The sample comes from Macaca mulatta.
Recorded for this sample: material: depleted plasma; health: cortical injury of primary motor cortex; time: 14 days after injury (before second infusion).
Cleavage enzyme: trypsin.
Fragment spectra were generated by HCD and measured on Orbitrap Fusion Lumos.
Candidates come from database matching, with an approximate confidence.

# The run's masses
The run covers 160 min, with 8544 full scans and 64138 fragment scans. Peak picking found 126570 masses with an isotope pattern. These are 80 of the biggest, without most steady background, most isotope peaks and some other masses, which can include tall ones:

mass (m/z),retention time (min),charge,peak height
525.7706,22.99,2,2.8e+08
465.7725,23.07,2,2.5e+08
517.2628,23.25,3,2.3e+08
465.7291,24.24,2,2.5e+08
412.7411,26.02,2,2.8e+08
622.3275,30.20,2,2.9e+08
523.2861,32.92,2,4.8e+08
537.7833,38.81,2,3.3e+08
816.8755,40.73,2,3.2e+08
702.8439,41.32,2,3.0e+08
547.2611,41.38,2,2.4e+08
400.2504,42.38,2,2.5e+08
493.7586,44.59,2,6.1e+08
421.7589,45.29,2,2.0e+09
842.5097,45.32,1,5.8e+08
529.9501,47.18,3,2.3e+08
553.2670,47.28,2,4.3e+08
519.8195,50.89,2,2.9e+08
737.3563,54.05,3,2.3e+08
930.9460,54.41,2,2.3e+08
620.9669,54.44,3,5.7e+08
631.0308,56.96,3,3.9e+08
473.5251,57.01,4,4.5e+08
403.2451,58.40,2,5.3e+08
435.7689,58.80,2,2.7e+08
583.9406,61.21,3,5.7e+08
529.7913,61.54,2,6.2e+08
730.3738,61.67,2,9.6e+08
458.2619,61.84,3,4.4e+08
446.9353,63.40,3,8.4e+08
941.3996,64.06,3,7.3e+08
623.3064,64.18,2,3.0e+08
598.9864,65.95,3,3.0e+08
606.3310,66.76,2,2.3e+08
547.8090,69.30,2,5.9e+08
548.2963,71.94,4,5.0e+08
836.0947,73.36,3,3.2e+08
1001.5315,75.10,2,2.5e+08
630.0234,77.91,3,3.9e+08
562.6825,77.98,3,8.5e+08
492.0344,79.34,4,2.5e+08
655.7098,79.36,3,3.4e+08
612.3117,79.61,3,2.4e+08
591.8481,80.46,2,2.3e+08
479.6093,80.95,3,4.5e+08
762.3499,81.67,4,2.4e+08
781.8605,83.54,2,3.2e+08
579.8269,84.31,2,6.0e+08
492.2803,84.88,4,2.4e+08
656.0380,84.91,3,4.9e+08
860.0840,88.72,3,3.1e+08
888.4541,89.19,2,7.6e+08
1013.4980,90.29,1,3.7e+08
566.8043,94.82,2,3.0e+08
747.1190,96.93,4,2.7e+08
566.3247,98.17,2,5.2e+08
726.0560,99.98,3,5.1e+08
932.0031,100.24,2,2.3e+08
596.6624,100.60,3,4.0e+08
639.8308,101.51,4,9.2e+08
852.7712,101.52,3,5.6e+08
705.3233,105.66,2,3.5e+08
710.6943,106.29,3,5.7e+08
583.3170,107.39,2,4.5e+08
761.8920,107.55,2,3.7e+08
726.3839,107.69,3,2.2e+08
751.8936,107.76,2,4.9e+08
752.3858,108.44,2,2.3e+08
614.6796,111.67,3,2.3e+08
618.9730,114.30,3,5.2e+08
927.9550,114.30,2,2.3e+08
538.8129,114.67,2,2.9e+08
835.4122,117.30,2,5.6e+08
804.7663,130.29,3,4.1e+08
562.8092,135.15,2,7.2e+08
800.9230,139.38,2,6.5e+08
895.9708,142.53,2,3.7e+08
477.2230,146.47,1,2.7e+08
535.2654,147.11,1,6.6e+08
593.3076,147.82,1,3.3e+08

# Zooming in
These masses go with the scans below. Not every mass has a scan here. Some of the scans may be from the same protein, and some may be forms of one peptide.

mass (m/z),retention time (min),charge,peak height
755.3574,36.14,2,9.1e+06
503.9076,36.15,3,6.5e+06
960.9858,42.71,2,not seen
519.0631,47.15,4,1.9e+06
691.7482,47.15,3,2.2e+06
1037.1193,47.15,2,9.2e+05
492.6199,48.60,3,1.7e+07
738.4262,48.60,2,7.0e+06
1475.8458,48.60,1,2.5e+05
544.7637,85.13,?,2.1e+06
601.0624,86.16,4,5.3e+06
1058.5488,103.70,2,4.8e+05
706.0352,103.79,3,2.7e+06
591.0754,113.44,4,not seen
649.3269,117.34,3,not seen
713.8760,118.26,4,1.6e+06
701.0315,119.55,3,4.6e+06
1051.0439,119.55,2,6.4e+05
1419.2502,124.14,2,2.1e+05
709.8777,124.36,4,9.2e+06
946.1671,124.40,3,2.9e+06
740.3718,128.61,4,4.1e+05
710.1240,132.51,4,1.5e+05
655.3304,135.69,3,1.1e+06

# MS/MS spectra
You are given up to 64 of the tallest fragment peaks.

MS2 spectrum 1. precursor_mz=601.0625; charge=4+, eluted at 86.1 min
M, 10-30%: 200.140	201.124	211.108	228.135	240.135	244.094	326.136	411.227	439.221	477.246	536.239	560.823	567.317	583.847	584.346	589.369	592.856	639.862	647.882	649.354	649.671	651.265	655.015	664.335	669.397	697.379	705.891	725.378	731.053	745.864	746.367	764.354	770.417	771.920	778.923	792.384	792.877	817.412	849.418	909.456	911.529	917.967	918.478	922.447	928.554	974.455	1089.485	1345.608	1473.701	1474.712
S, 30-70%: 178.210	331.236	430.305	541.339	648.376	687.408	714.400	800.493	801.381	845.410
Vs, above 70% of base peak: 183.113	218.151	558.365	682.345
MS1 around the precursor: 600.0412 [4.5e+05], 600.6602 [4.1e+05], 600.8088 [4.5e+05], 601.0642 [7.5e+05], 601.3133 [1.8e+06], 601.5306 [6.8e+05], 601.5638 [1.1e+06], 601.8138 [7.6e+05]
Sequence: (pyro)-EVDLKDYEDQQKQLEQVIAK
Confidence: medium, 70%
Lower-ranked matches: anything else [very low, 30%]
Explained peaks: 183.11 = a2; 682.35 = b6; 558.37 = y5; 218.15 = y2; 331.24 = y3; 687.41 = y6; 845.41 = b7; 430.31 = y4; 714.40 = y12^2+; 801.38 = b13^2+; 648.38 = y11-17^2+; 800.49 = y7; 541.34 = y5-17; 974.46 = b8; 928.55 = y8; 211.11 = b2; 1089.49 = b9; 326.14 = b3; 584.35 = y10-17^2+; 439.22 = b4; 536.24 = b9-18^2+; 731.05 = y18^3+; 201.12 = y2-17; 583.85 = y10-18^2+; 200.14 = y2-18; 647.88 = y11-18^2+; 817.41 = a7; 411.23 = a4; 655.02 = y16^3+; 1345.61 = b11; 922.45 = b15^2+; 244.09 = internal DQ; 1474.71 = b12 isotope; 1473.70 = b12; 705.89 = y12-17^2+; 770.42 = y13-17^2+; 778.92 = y13^2+; 909.46 = y15-17^2+; 669.40 = y6-18; 849.42 = b14-17^2+; 664.34 = b6-18; 592.86 = y10^2+; 567.32 = b5; 228.14 = internal QV; 917.97 = y15^2+; 911.53 = y8-17

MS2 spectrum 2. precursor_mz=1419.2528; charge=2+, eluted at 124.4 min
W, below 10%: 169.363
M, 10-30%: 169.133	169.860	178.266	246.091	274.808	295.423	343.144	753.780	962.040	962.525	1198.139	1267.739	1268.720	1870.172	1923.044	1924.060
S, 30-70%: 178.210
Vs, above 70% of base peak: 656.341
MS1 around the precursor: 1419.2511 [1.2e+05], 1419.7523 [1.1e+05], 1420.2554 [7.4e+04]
Sequence: MNPVPDLFPPNFKSQLQKVPPEWK as its M+1 isotope
Confidence: low, 60%
Lower-ranked matches: anything else [low, 40%]
Explained peaks: 656.34 = y5; 1924.06 = y16 isotope; 246.09 = b2; 343.14 = b3; 1923.04 = y16; 962.04 = y16^2+; 1198.14 = y20^2+

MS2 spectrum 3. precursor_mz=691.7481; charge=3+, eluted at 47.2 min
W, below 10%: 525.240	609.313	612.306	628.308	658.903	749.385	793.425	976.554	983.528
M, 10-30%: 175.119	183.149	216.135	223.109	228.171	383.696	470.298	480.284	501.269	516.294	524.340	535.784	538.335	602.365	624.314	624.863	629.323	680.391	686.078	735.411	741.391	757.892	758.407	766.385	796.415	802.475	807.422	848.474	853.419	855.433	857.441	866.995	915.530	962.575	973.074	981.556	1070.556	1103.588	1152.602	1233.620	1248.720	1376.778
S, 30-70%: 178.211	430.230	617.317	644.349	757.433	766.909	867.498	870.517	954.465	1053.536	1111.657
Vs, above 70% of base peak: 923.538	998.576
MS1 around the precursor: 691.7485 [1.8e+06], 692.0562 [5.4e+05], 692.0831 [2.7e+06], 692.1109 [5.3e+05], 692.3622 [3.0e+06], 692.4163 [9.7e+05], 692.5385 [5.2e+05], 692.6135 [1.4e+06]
Sequence: KVIEKVQHIQLLQQNVR
Confidence: high, 99%
Lower-ranked matches: none
Explained peaks: 998.58 = y8; 923.54 = y15^2+; 757.43 = y6; 870.52 = y7; 1111.66 = y9; 644.35 = y5; 867.50 = y14^2+ isotope; 1248.72 = y10; 973.07 = y16^2+; 867.00 = y14^2+; 802.48 = y13^2+; 686.08 = p-17^3+; 538.34 = b9^2+; 1376.78 = y11; 175.12 = y1; 228.17 = b2; 981.56 = y8-17; 470.30 = b4; 624.86 = y10^2+; 962.58 = b8; 516.29 = y4; 602.37 = b10^2+; 658.90 = b11^2+
Further peaks fit a co-eluting peptide: YSKNILDRQDPPSVVVTSHQAPGEK (4+), giving 430.23 = y4; 501.27 = y5; 629.32 = y6; 766.39 = y7; 853.42 = y8; 954.47 = y9; 1053.54 = y10; 1152.60 = y11; 1233.62 = b10

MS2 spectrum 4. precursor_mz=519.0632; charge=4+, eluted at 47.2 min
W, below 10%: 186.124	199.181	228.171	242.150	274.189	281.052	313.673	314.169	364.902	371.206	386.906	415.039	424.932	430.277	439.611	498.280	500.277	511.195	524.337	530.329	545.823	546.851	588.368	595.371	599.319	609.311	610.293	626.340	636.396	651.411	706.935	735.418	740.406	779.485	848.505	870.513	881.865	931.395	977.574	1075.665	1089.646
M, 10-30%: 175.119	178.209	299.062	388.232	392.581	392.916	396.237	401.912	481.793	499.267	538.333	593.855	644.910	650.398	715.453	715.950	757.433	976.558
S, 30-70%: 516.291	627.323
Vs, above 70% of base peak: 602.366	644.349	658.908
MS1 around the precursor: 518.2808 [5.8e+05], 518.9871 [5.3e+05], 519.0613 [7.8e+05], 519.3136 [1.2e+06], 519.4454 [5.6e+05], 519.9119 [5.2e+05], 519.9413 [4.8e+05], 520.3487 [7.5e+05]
The same neutral mass as scan 3, in a different charge state and at about the same time. Recurring here: that scan's b9^2+, b10^2+, b11^2+, y1, y4, y5, y6 and y7.
Sequence: KVIEKVQHIQLLQQNVR
Confidence: high, 99%
Lower-ranked matches: none
Explained peaks: 644.35 = y5; 602.37 = b10^2+; 658.91 = b11^2+; 516.29 = y4; 627.32 = y5-17; 388.23 = y3; 538.33 = b9^2+; 401.91 = b10^3+; 757.43 = y6; 593.86 = b10-17^2+; 650.40 = b11-17^2+; 715.95 = b12^2+ isotope; 715.45 = b12^2+; 499.27 = y4-17; 175.12 = y1; 481.79 = b8^2+; 274.19 = y2; 242.15 = internal IQ; 740.41 = y6-17; 498.28 = y4-18; 371.21 = y3-17; 228.17 = b2; 1075.67 = b9; 706.94 = b12-17^2+; 439.61 = b11^3+; 779.49 = b13^2+; 870.51 = y7; 314.17 = y5-17^2+

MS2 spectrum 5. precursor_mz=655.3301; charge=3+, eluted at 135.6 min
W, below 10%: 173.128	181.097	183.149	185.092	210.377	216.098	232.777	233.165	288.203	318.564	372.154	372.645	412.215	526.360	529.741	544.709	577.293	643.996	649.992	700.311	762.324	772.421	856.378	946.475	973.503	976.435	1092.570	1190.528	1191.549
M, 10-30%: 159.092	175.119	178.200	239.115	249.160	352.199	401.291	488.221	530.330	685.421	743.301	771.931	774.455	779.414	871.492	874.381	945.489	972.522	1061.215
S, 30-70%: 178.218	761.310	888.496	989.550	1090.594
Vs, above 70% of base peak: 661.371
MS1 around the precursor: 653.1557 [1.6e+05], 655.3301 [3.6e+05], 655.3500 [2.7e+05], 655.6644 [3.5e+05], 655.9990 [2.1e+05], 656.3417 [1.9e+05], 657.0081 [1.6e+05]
Sequence: NN(deam)KDSNSLTTNIMEILR
Confidence: low, 40%
Lower-ranked matches: N(deam)NKDSNSLTTNIMEILR [low, 40%]; NNKDSN(deam)SLTTNIMEILR [very low, 15%]
Explained peaks for the leading candidate: 661.37 = y5; 989.55 = y8; 888.50 = y7; 1090.59 = y9; 761.31 = b7; 530.33 = y4; 774.46 = y6; 743.30 = b7-18; 401.29 = y3; 488.22 = b9^2+; 175.12 = y1; 972.52 = y8-17; 874.38 = b8; 288.20 = y2; 529.74 = b10-18^2+; 216.10 = internal TN; 372.65 = b7-17^2+; 1190.53 = b11; 856.38 = b8-18; 372.15 = b7-18^2+

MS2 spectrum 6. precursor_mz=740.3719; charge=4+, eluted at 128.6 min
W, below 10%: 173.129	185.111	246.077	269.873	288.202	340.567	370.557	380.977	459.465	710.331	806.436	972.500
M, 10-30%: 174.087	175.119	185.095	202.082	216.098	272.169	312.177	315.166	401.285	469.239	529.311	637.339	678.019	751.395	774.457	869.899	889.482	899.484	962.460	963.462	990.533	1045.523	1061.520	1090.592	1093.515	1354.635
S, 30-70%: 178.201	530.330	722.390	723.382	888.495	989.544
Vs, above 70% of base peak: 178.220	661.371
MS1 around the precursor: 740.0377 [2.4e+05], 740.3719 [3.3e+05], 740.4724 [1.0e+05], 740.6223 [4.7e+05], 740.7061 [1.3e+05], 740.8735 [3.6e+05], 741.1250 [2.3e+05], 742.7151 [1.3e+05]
Sequence: NSLFDYQKNNKDSNSLTTNIMEILR
Confidence: fairly high, 90%
Lower-ranked matches: none
Explained peaks: 661.37 = y5; 530.33 = y4; 888.50 = y7; 989.54 = y8; 774.46 = y6; 315.17 = b3; 637.34 = y11-17^2+; 1090.59 = y9; 401.29 = y3; 202.08 = b2; 175.12 = y1; 174.09 = a2; 216.10 = internal TN; 288.20 = y2

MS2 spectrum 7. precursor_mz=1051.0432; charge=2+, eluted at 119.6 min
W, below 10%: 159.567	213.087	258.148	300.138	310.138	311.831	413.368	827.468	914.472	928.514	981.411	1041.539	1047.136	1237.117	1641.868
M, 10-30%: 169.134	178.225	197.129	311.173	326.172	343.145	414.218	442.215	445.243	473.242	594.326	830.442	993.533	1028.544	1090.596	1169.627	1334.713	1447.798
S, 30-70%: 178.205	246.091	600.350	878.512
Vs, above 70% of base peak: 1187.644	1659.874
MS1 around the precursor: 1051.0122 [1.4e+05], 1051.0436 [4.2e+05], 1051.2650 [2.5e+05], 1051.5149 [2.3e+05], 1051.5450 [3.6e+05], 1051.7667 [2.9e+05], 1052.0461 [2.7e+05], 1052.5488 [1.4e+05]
Sequence: MNPVPDLFPPN(deam)FKSQLQK
Confidence: fairly high, 95%
Lower-ranked matches: none
Explained peaks: 1187.64 = y10; 1659.87 = y14; 246.09 = b2; 878.51 = y7; 343.15 = b3; 169.13 = internal PV-28; 414.22 = a4; 1090.60 = y9; 326.17 = internal PDL; 993.53 = y8; 1334.71 = y11; 830.44 = y14^2+; 473.24 = internal PDLF; 442.22 = b4; 1169.63 = y10-18; 1447.80 = y12; 311.17 = internal NPV; 594.33 = y10^2+; 197.13 = internal PV; 1641.87 = y14-18; 213.09 = internal PD; 310.14 = internal PPN(deam); 258.15 = y2-17

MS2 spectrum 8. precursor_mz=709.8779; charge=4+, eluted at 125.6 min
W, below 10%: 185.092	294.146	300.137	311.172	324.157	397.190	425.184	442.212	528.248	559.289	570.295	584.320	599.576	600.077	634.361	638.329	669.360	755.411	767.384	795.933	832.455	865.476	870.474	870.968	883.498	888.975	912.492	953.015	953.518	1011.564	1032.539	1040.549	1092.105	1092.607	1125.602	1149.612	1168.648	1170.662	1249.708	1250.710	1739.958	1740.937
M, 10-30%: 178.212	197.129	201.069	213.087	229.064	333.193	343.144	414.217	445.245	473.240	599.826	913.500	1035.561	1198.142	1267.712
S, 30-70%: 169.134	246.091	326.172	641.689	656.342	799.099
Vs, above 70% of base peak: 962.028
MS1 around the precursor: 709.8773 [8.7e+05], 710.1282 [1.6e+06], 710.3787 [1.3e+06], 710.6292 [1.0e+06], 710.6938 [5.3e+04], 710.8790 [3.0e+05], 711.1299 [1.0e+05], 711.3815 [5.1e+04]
Relative to scan 7, this peptide measures about 735.41 Da heavier. Shared peaks include scan 7's b2, b3 and b4. Moved by the same mass, divided by the ion's charge: that scan's y10^2+ to 962.03 (y16^2+ here), y14^2+ to 1198.14 (y20^2+ here).
Sequence: MNPVPDLFPPNFKSQLQKVPPEWK
Confidence: high, 99%
Lower-ranked matches: none
Explained peaks: 962.03 = y16^2+; 656.34 = y5; 169.13 = internal PV-28; 326.17 = internal PDL; 246.09 = b2; 799.10 = y20^3+; 641.69 = y16^3+; 213.09 = internal PD; 473.24 = internal PDLF; 197.13 = internal PV; 913.50 = y15^2+; 333.19 = y2; 1198.14 = y20^2+; 1035.56 = y17^2+; 414.22 = a4; 229.06 = b2-17; 343.14 = b3; 755.41 = y6; 442.21 = b4; 953.52 = y16-17^2+; 311.17 = internal NPV; 669.36 = internal PVPDLF; 570.30 = internal PDLFP; 638.33 = y5-18; 1092.61 = y18^2+ isotope; 883.50 = y7; 559.29 = y4; 1149.61 = y19^2+; 185.09 = internal PD-28; 324.16 = internal PPE; 425.18 = b4-17; 584.32 = internal PPNFK; 1032.54 = b18-18^2+; 953.02 = y16-18^2+; 1092.11 = y18^2+; 1011.56 = y8

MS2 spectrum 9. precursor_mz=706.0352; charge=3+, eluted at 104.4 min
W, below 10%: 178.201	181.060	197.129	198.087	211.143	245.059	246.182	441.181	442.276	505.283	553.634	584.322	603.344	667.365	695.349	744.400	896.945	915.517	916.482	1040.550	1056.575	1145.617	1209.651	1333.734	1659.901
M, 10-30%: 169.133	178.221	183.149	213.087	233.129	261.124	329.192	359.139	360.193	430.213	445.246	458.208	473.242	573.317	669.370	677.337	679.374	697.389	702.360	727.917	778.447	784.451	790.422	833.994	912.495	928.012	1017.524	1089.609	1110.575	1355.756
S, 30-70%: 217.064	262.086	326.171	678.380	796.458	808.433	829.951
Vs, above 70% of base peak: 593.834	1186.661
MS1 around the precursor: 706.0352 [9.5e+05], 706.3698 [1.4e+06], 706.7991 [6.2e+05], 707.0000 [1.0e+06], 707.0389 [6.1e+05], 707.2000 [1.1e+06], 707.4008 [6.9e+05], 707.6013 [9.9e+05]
Sequence: M(ox)NPVPDLFPPNFKSQLQK
Confidence: fairly high, 90%
Lower-ranked matches: none
Explained peaks: 1186.66 = y10; 593.83 = y10^2+; 829.95 = y14^2+; 262.09 = b2; 326.17 = internal PDL; 1089.61 = y9; 473.24 = internal PDLF; 430.21 = a4; 458.21 = b4; 928.01 = y16^2+; 359.14 = b3; 702.36 = internal PNFKSQ; 1333.73 = y11; 245.06 = b2-17; 198.09 = b2-64; 603.34 = y5; 441.18 = b4-17; 584.32 = internal PPNFK; 667.37 = y11^2+
Further peaks fit a co-eluting peptide: HQQTVTIPPKSSLSVPYVIVPLKTGQQEVEVK (5+), giving 246.18 = y2; 695.35 = b6; 808.43 = b7; 1017.52 = y9; 1145.62 = y10; 1355.76 = y12

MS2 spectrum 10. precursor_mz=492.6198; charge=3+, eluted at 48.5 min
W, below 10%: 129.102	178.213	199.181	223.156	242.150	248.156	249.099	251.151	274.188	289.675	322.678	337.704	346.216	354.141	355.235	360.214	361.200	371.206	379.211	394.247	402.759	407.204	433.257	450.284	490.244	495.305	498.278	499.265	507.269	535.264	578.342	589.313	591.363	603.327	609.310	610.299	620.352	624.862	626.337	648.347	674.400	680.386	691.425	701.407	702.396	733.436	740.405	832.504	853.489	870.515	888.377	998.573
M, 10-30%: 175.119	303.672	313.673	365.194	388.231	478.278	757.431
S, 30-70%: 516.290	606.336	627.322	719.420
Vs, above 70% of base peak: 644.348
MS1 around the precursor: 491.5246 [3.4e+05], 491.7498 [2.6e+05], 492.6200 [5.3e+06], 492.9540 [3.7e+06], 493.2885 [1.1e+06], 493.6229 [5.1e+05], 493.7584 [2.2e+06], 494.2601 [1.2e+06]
Against scan 3, this peptide measures about 597.38 Da lighter. Shared peaks include scan 3's y1, y4, y5, y6, y7, y8 and y10^2+. Moved by the same mass, divided by the ion's charge: scan 3's b8 to 365.19 (b3 here), b10^2+ to 303.67 (b5^2+ here), b11^2+ to 360.21 (b6^2+ here).
Sequence: VQHIQLLQQNVR
Confidence: high, 99%
Lower-ranked matches: none
Explained peaks: 644.35 = y5; 516.29 = y4; 719.42 = b6; 606.34 = b5; 627.32 = y5-17; 757.43 = y6; 388.23 = y3; 365.19 = b3; 478.28 = b4; 175.12 = y1; 303.67 = b5^2+; 832.50 = b7; 379.21 = internal QHI; 499.27 = y4-17; 691.43 = a6; 702.40 = b6-17; 360.21 = b6^2+; 870.52 = y7; 740.41 = y6-17; 242.15 = internal IQ; 274.19 = y2; 507.27 = internal QHIQ; 251.15 = internal HI; 498.28 = y4-18; 371.21 = y3-17; 589.31 = b5-17; 998.57 = y8; 578.34 = a5; 223.16 = internal HI-28; 450.28 = a4; 624.86 = y10^2+; 322.68 = y5^2+; 853.49 = y7-17; 701.41 = b6-18; 355.24 = internal IQL

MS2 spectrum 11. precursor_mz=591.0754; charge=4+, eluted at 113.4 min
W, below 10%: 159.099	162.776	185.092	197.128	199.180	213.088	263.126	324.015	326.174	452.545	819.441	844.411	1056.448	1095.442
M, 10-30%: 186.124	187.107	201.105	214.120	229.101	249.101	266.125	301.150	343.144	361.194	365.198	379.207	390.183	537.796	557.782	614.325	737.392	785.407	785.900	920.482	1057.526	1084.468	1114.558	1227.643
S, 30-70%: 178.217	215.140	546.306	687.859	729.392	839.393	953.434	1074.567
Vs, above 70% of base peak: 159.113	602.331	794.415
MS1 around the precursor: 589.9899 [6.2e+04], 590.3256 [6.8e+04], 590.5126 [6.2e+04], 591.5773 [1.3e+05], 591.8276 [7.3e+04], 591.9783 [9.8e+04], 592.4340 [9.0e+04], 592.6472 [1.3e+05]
Sequence: QHLPLIKM(ox)NPVPDLFPPNFK
Confidence: fairly high, 90%
Lower-ranked matches: none
Explained peaks: 602.33 = y5; 1074.57 = y9; 546.31 = b9^2+; 379.21 = b3; 537.80 = b9-17^2+; 249.10 = b2-17; 390.18 = internal KM(ox)N; 266.13 = b2; 326.17 = internal PDL

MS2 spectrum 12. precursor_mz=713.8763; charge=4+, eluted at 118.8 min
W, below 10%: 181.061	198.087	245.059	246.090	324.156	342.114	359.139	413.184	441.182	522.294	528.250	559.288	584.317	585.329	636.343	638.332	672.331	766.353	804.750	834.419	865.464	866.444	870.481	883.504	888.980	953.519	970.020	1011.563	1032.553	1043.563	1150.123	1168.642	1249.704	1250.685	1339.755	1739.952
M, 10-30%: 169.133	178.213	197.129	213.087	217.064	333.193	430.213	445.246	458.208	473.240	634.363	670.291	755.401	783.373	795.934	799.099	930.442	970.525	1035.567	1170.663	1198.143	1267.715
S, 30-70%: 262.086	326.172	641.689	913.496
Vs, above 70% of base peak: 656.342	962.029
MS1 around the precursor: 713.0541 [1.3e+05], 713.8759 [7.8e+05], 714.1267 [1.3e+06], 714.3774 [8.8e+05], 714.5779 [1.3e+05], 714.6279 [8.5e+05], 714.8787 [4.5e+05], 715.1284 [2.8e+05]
Against scan 8, this peptide measures about 15.99 Da heavier. Recurring here: scan 8's y7, y8, y15^2+, y16^2+, y16^3+, y17^2+, y20^2+ and y20^3+. Shifted by that mass: that scan's b2 to 262.09, b3 to 359.14, b4 to 458.21.
Sequence: M(ox)NPVPDLFPPNFKSQLQKVPPEWK
Confidence: high, 99%
Lower-ranked matches: none
Explained peaks: 962.03 = y16^2+; 656.34 = y5; 641.69 = y16^3+; 262.09 = b2; 913.50 = y15^2+; 326.17 = internal PDL; 458.21 = b4; 799.10 = y20^3+; 783.37 = b7; 169.13 = internal PV-28; 333.19 = y2; 213.09 = internal PD; 473.24 = internal PDLF; 430.21 = a4; 930.44 = b8; 670.29 = b6; 197.13 = internal PV; 1198.14 = y20^2+; 1035.57 = y17^2+; 953.52 = y16-17^2+; 359.14 = b3; 866.44 = b8-64; 198.09 = b2-64; 766.35 = b7-17; 883.50 = y7; 559.29 = y4; 441.18 = b4-17; 245.06 = b2-17; 413.18 = internal PEW; 1011.56 = y8; 324.16 = internal PPE; 522.29 = internal PVPDL; 342.11 = b3-17; 584.32 = internal PPNFK; 638.33 = y5-18

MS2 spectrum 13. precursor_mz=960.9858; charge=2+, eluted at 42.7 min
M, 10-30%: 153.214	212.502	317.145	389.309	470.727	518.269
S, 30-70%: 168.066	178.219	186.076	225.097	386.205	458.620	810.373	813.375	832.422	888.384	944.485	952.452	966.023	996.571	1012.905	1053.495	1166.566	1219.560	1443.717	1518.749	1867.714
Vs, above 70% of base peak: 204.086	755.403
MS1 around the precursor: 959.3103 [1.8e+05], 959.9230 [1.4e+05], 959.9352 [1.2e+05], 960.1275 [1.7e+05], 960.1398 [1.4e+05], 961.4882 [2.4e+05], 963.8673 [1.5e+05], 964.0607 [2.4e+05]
Sequence: ALAREVDLKDYEDQQK
Confidence: fairly high, 90%
Lower-ranked matches: none
Explained peaks: 755.40 = b7; 810.37 = y6; 996.57 = b9; 1518.75 = b13; 1166.57 = y9; 1053.50 = y8; 386.21 = y3-17

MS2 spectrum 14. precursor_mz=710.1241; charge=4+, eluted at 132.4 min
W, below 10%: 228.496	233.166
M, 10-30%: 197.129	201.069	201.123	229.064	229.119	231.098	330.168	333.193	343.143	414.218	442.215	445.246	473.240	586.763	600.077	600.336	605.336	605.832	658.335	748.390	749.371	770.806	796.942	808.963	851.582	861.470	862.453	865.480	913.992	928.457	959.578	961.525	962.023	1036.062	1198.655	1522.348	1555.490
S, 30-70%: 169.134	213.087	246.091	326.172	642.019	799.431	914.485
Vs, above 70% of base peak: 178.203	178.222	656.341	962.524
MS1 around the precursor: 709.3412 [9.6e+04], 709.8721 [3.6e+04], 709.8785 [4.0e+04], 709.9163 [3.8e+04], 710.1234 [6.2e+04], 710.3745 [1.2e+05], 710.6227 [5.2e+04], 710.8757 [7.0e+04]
Against scan 8, the neutral mass is about 0.98 Da heavier. Recurring here: that scan's b2, b3, b4, y2 and y5. Shifted by that mass, divided by the ion's charge: that scan's y15^2+ to 913.99, y16^2+ to 962.52, y16^3+ to 642.02, y17^2+ to 1036.06, y20^2+ to 1198.66.
Sequence: MNPVPDLFPPN(deam)FKSQLQKVPPEWK
Confidence: medium, 65%
Lower-ranked matches: MNPVPDLFPPNFKSQ(deam)LQKVPPEWK [very low, 10%]; MNPVPDLFPPNFKSQLQ(deam)KVPPEWK [very low, 10%]
Explained peaks for the leading candidate: 962.52 = y16^2+; 656.34 = y5; 326.17 = internal PDL; 246.09 = b2; 642.02 = y16^3+; 799.43 = y20^3+; 473.24 = internal PDLF; 913.99 = y15^2+; 414.22 = a4; 749.37 = b7-18; 1198.66 = y20^2+; 343.14 = b3; 442.22 = b4; 865.48 = y14^2+; 333.19 = y2; 1036.06 = y17^2+; 229.06 = b2-17

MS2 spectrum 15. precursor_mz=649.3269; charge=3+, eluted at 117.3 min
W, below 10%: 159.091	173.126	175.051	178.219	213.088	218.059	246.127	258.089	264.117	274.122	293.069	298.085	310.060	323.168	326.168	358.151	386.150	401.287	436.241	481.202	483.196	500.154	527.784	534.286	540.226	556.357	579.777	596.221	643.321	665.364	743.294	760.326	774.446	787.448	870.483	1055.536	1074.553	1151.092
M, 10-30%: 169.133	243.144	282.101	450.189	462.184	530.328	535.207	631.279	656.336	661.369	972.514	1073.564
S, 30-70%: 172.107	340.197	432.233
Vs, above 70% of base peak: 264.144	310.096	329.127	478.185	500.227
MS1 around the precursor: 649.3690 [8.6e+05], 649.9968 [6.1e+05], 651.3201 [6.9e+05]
Sequence: NNKDSNSLTTN(-nh3)IMEILR
Confidence: low, 40%
Lower-ranked matches: anything else [low, 60%]
Explained peaks: 661.37 = y5; 972.51 = y8; 1073.56 = y9; 530.33 = y4; 760.33 = b7; 774.45 = y6; 743.29 = b7-17; 643.32 = p-18^3+; 401.29 = y3; 436.24 = y7^2+

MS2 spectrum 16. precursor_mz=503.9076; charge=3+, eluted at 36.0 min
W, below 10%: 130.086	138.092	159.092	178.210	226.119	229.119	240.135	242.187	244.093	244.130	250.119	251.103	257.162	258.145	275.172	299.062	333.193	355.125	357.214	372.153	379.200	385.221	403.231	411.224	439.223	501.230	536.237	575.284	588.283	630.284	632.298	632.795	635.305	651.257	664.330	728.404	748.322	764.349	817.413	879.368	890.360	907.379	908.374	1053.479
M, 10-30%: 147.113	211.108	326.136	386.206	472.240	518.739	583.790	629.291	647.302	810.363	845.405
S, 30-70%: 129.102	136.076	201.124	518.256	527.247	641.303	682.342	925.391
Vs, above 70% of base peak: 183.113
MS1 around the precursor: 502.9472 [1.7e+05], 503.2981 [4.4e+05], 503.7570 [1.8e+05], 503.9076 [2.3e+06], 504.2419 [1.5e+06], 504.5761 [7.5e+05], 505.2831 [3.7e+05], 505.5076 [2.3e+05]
Sequence: EVDLKDYEDQQK
Confidence: high, 99%
Lower-ranked matches: none
Explained peaks: 129.10 = y1-18; 518.26 = y4; 201.12 = a2; 925.39 = y7; 136.08 = immonium Y; 682.34 = b6-18; 641.30 = y10^2+; 527.25 = y8^2+; 647.30 = y5; 211.11 = b2-18; 810.36 = y6; 845.41 = b7-18; 583.79 = y9^2+; 386.21 = y3-17; 518.74 = y8-17^2+; 326.14 = b3-18; 472.24 = internal DLKD; 629.29 = y5-18; 147.11 = y1; 632.80 = y10-17^2+; 258.15 = y2-17; 403.23 = y3; 908.37 = y7-17; 907.38 = y7-18; 275.17 = y2; 385.22 = y3-18; 632.30 = y10-18^2+; 229.12 = b2; 1053.48 = y8; 501.23 = y4-17; 244.09 = internal DQ; 357.21 = internal DLK; 130.09 = y1-17; 257.16 = y2-18; 536.24 = internal KDYE; 242.19 = internal LK; 244.13 = internal KD; 372.15 = internal DQQ; 138.09 = y2^2+; 439.22 = b4-18

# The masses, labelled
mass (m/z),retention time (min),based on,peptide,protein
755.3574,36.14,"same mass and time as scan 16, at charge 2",EVDLKDYEDQQK,FGA
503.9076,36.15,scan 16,EVDLKDYEDQQK,FGA
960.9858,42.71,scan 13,ALAREVDLKDYEDQQK,FGA
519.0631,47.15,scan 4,KVIEKVQHIQLLQQNVR,FGA
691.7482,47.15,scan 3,KVIEKVQHIQLLQQNVR,FGA
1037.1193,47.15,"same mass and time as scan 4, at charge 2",KVIEKVQHIQLLQQNVR,FGA
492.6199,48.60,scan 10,VQHIQLLQQNVR,FGA
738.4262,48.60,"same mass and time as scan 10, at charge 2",VQHIQLLQQNVR,FGA
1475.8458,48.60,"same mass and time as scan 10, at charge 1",VQHIQLLQQNVR,FGA
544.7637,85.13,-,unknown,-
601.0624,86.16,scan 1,(pyro)-EVDLKDYEDQQKQLEQVIAK (uncertain),"FGA, if the peptide is right"
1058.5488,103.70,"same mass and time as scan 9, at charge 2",M(ox)NPVPDLFPPNFKSQLQK,FGA
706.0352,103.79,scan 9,M(ox)NPVPDLFPPNFKSQLQK,FGA
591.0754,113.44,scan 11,QHLPLIKM(ox)NPVPDLFPPNFK,FGA
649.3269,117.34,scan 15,NNKDSNSLTTN(-nh3)IMEILR (only a guess),"FGA, if the peptide is right"
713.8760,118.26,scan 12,M(ox)NPVPDLFPPNFKSQLQKVPPEWK,FGA
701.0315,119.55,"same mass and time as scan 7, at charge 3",MNPVPDLFPPN(deam)FKSQLQK,FGA
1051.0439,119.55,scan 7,MNPVPDLFPPN(deam)FKSQLQK,FGA
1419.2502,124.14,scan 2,MNPVPDLFPPNFKSQLQKVPPEWK as its M+1 isotope (uncertain),"FGA, if the peptide is right"
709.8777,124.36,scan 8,MNPVPDLFPPNFKSQLQKVPPEWK,FGA
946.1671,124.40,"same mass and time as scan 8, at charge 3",MNPVPDLFPPNFKSQLQKVPPEWK,FGA
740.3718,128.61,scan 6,NSLFDYQKNNKDSNSLTTNIMEILR,FGA
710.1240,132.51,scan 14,MNPVPDLFPPN(deam)FKSQLQKVPPEWK (site uncertain),FGA
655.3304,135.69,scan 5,NN(deam)KDSNSLTTNIMEILR (site uncertain),FGA

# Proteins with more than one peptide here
- Scans 3, 4, 5, 6, 7, 8, 9, 10, 11, 12, 13, 14 and 16: 9 peptides of Fibrinogen alpha chain (FGA, F6UZ60). These scans cover residues 117-141, 171-187, 214-229 and 246-276 of its 928 residues. Scans 1, 2 and 15 may belong here too.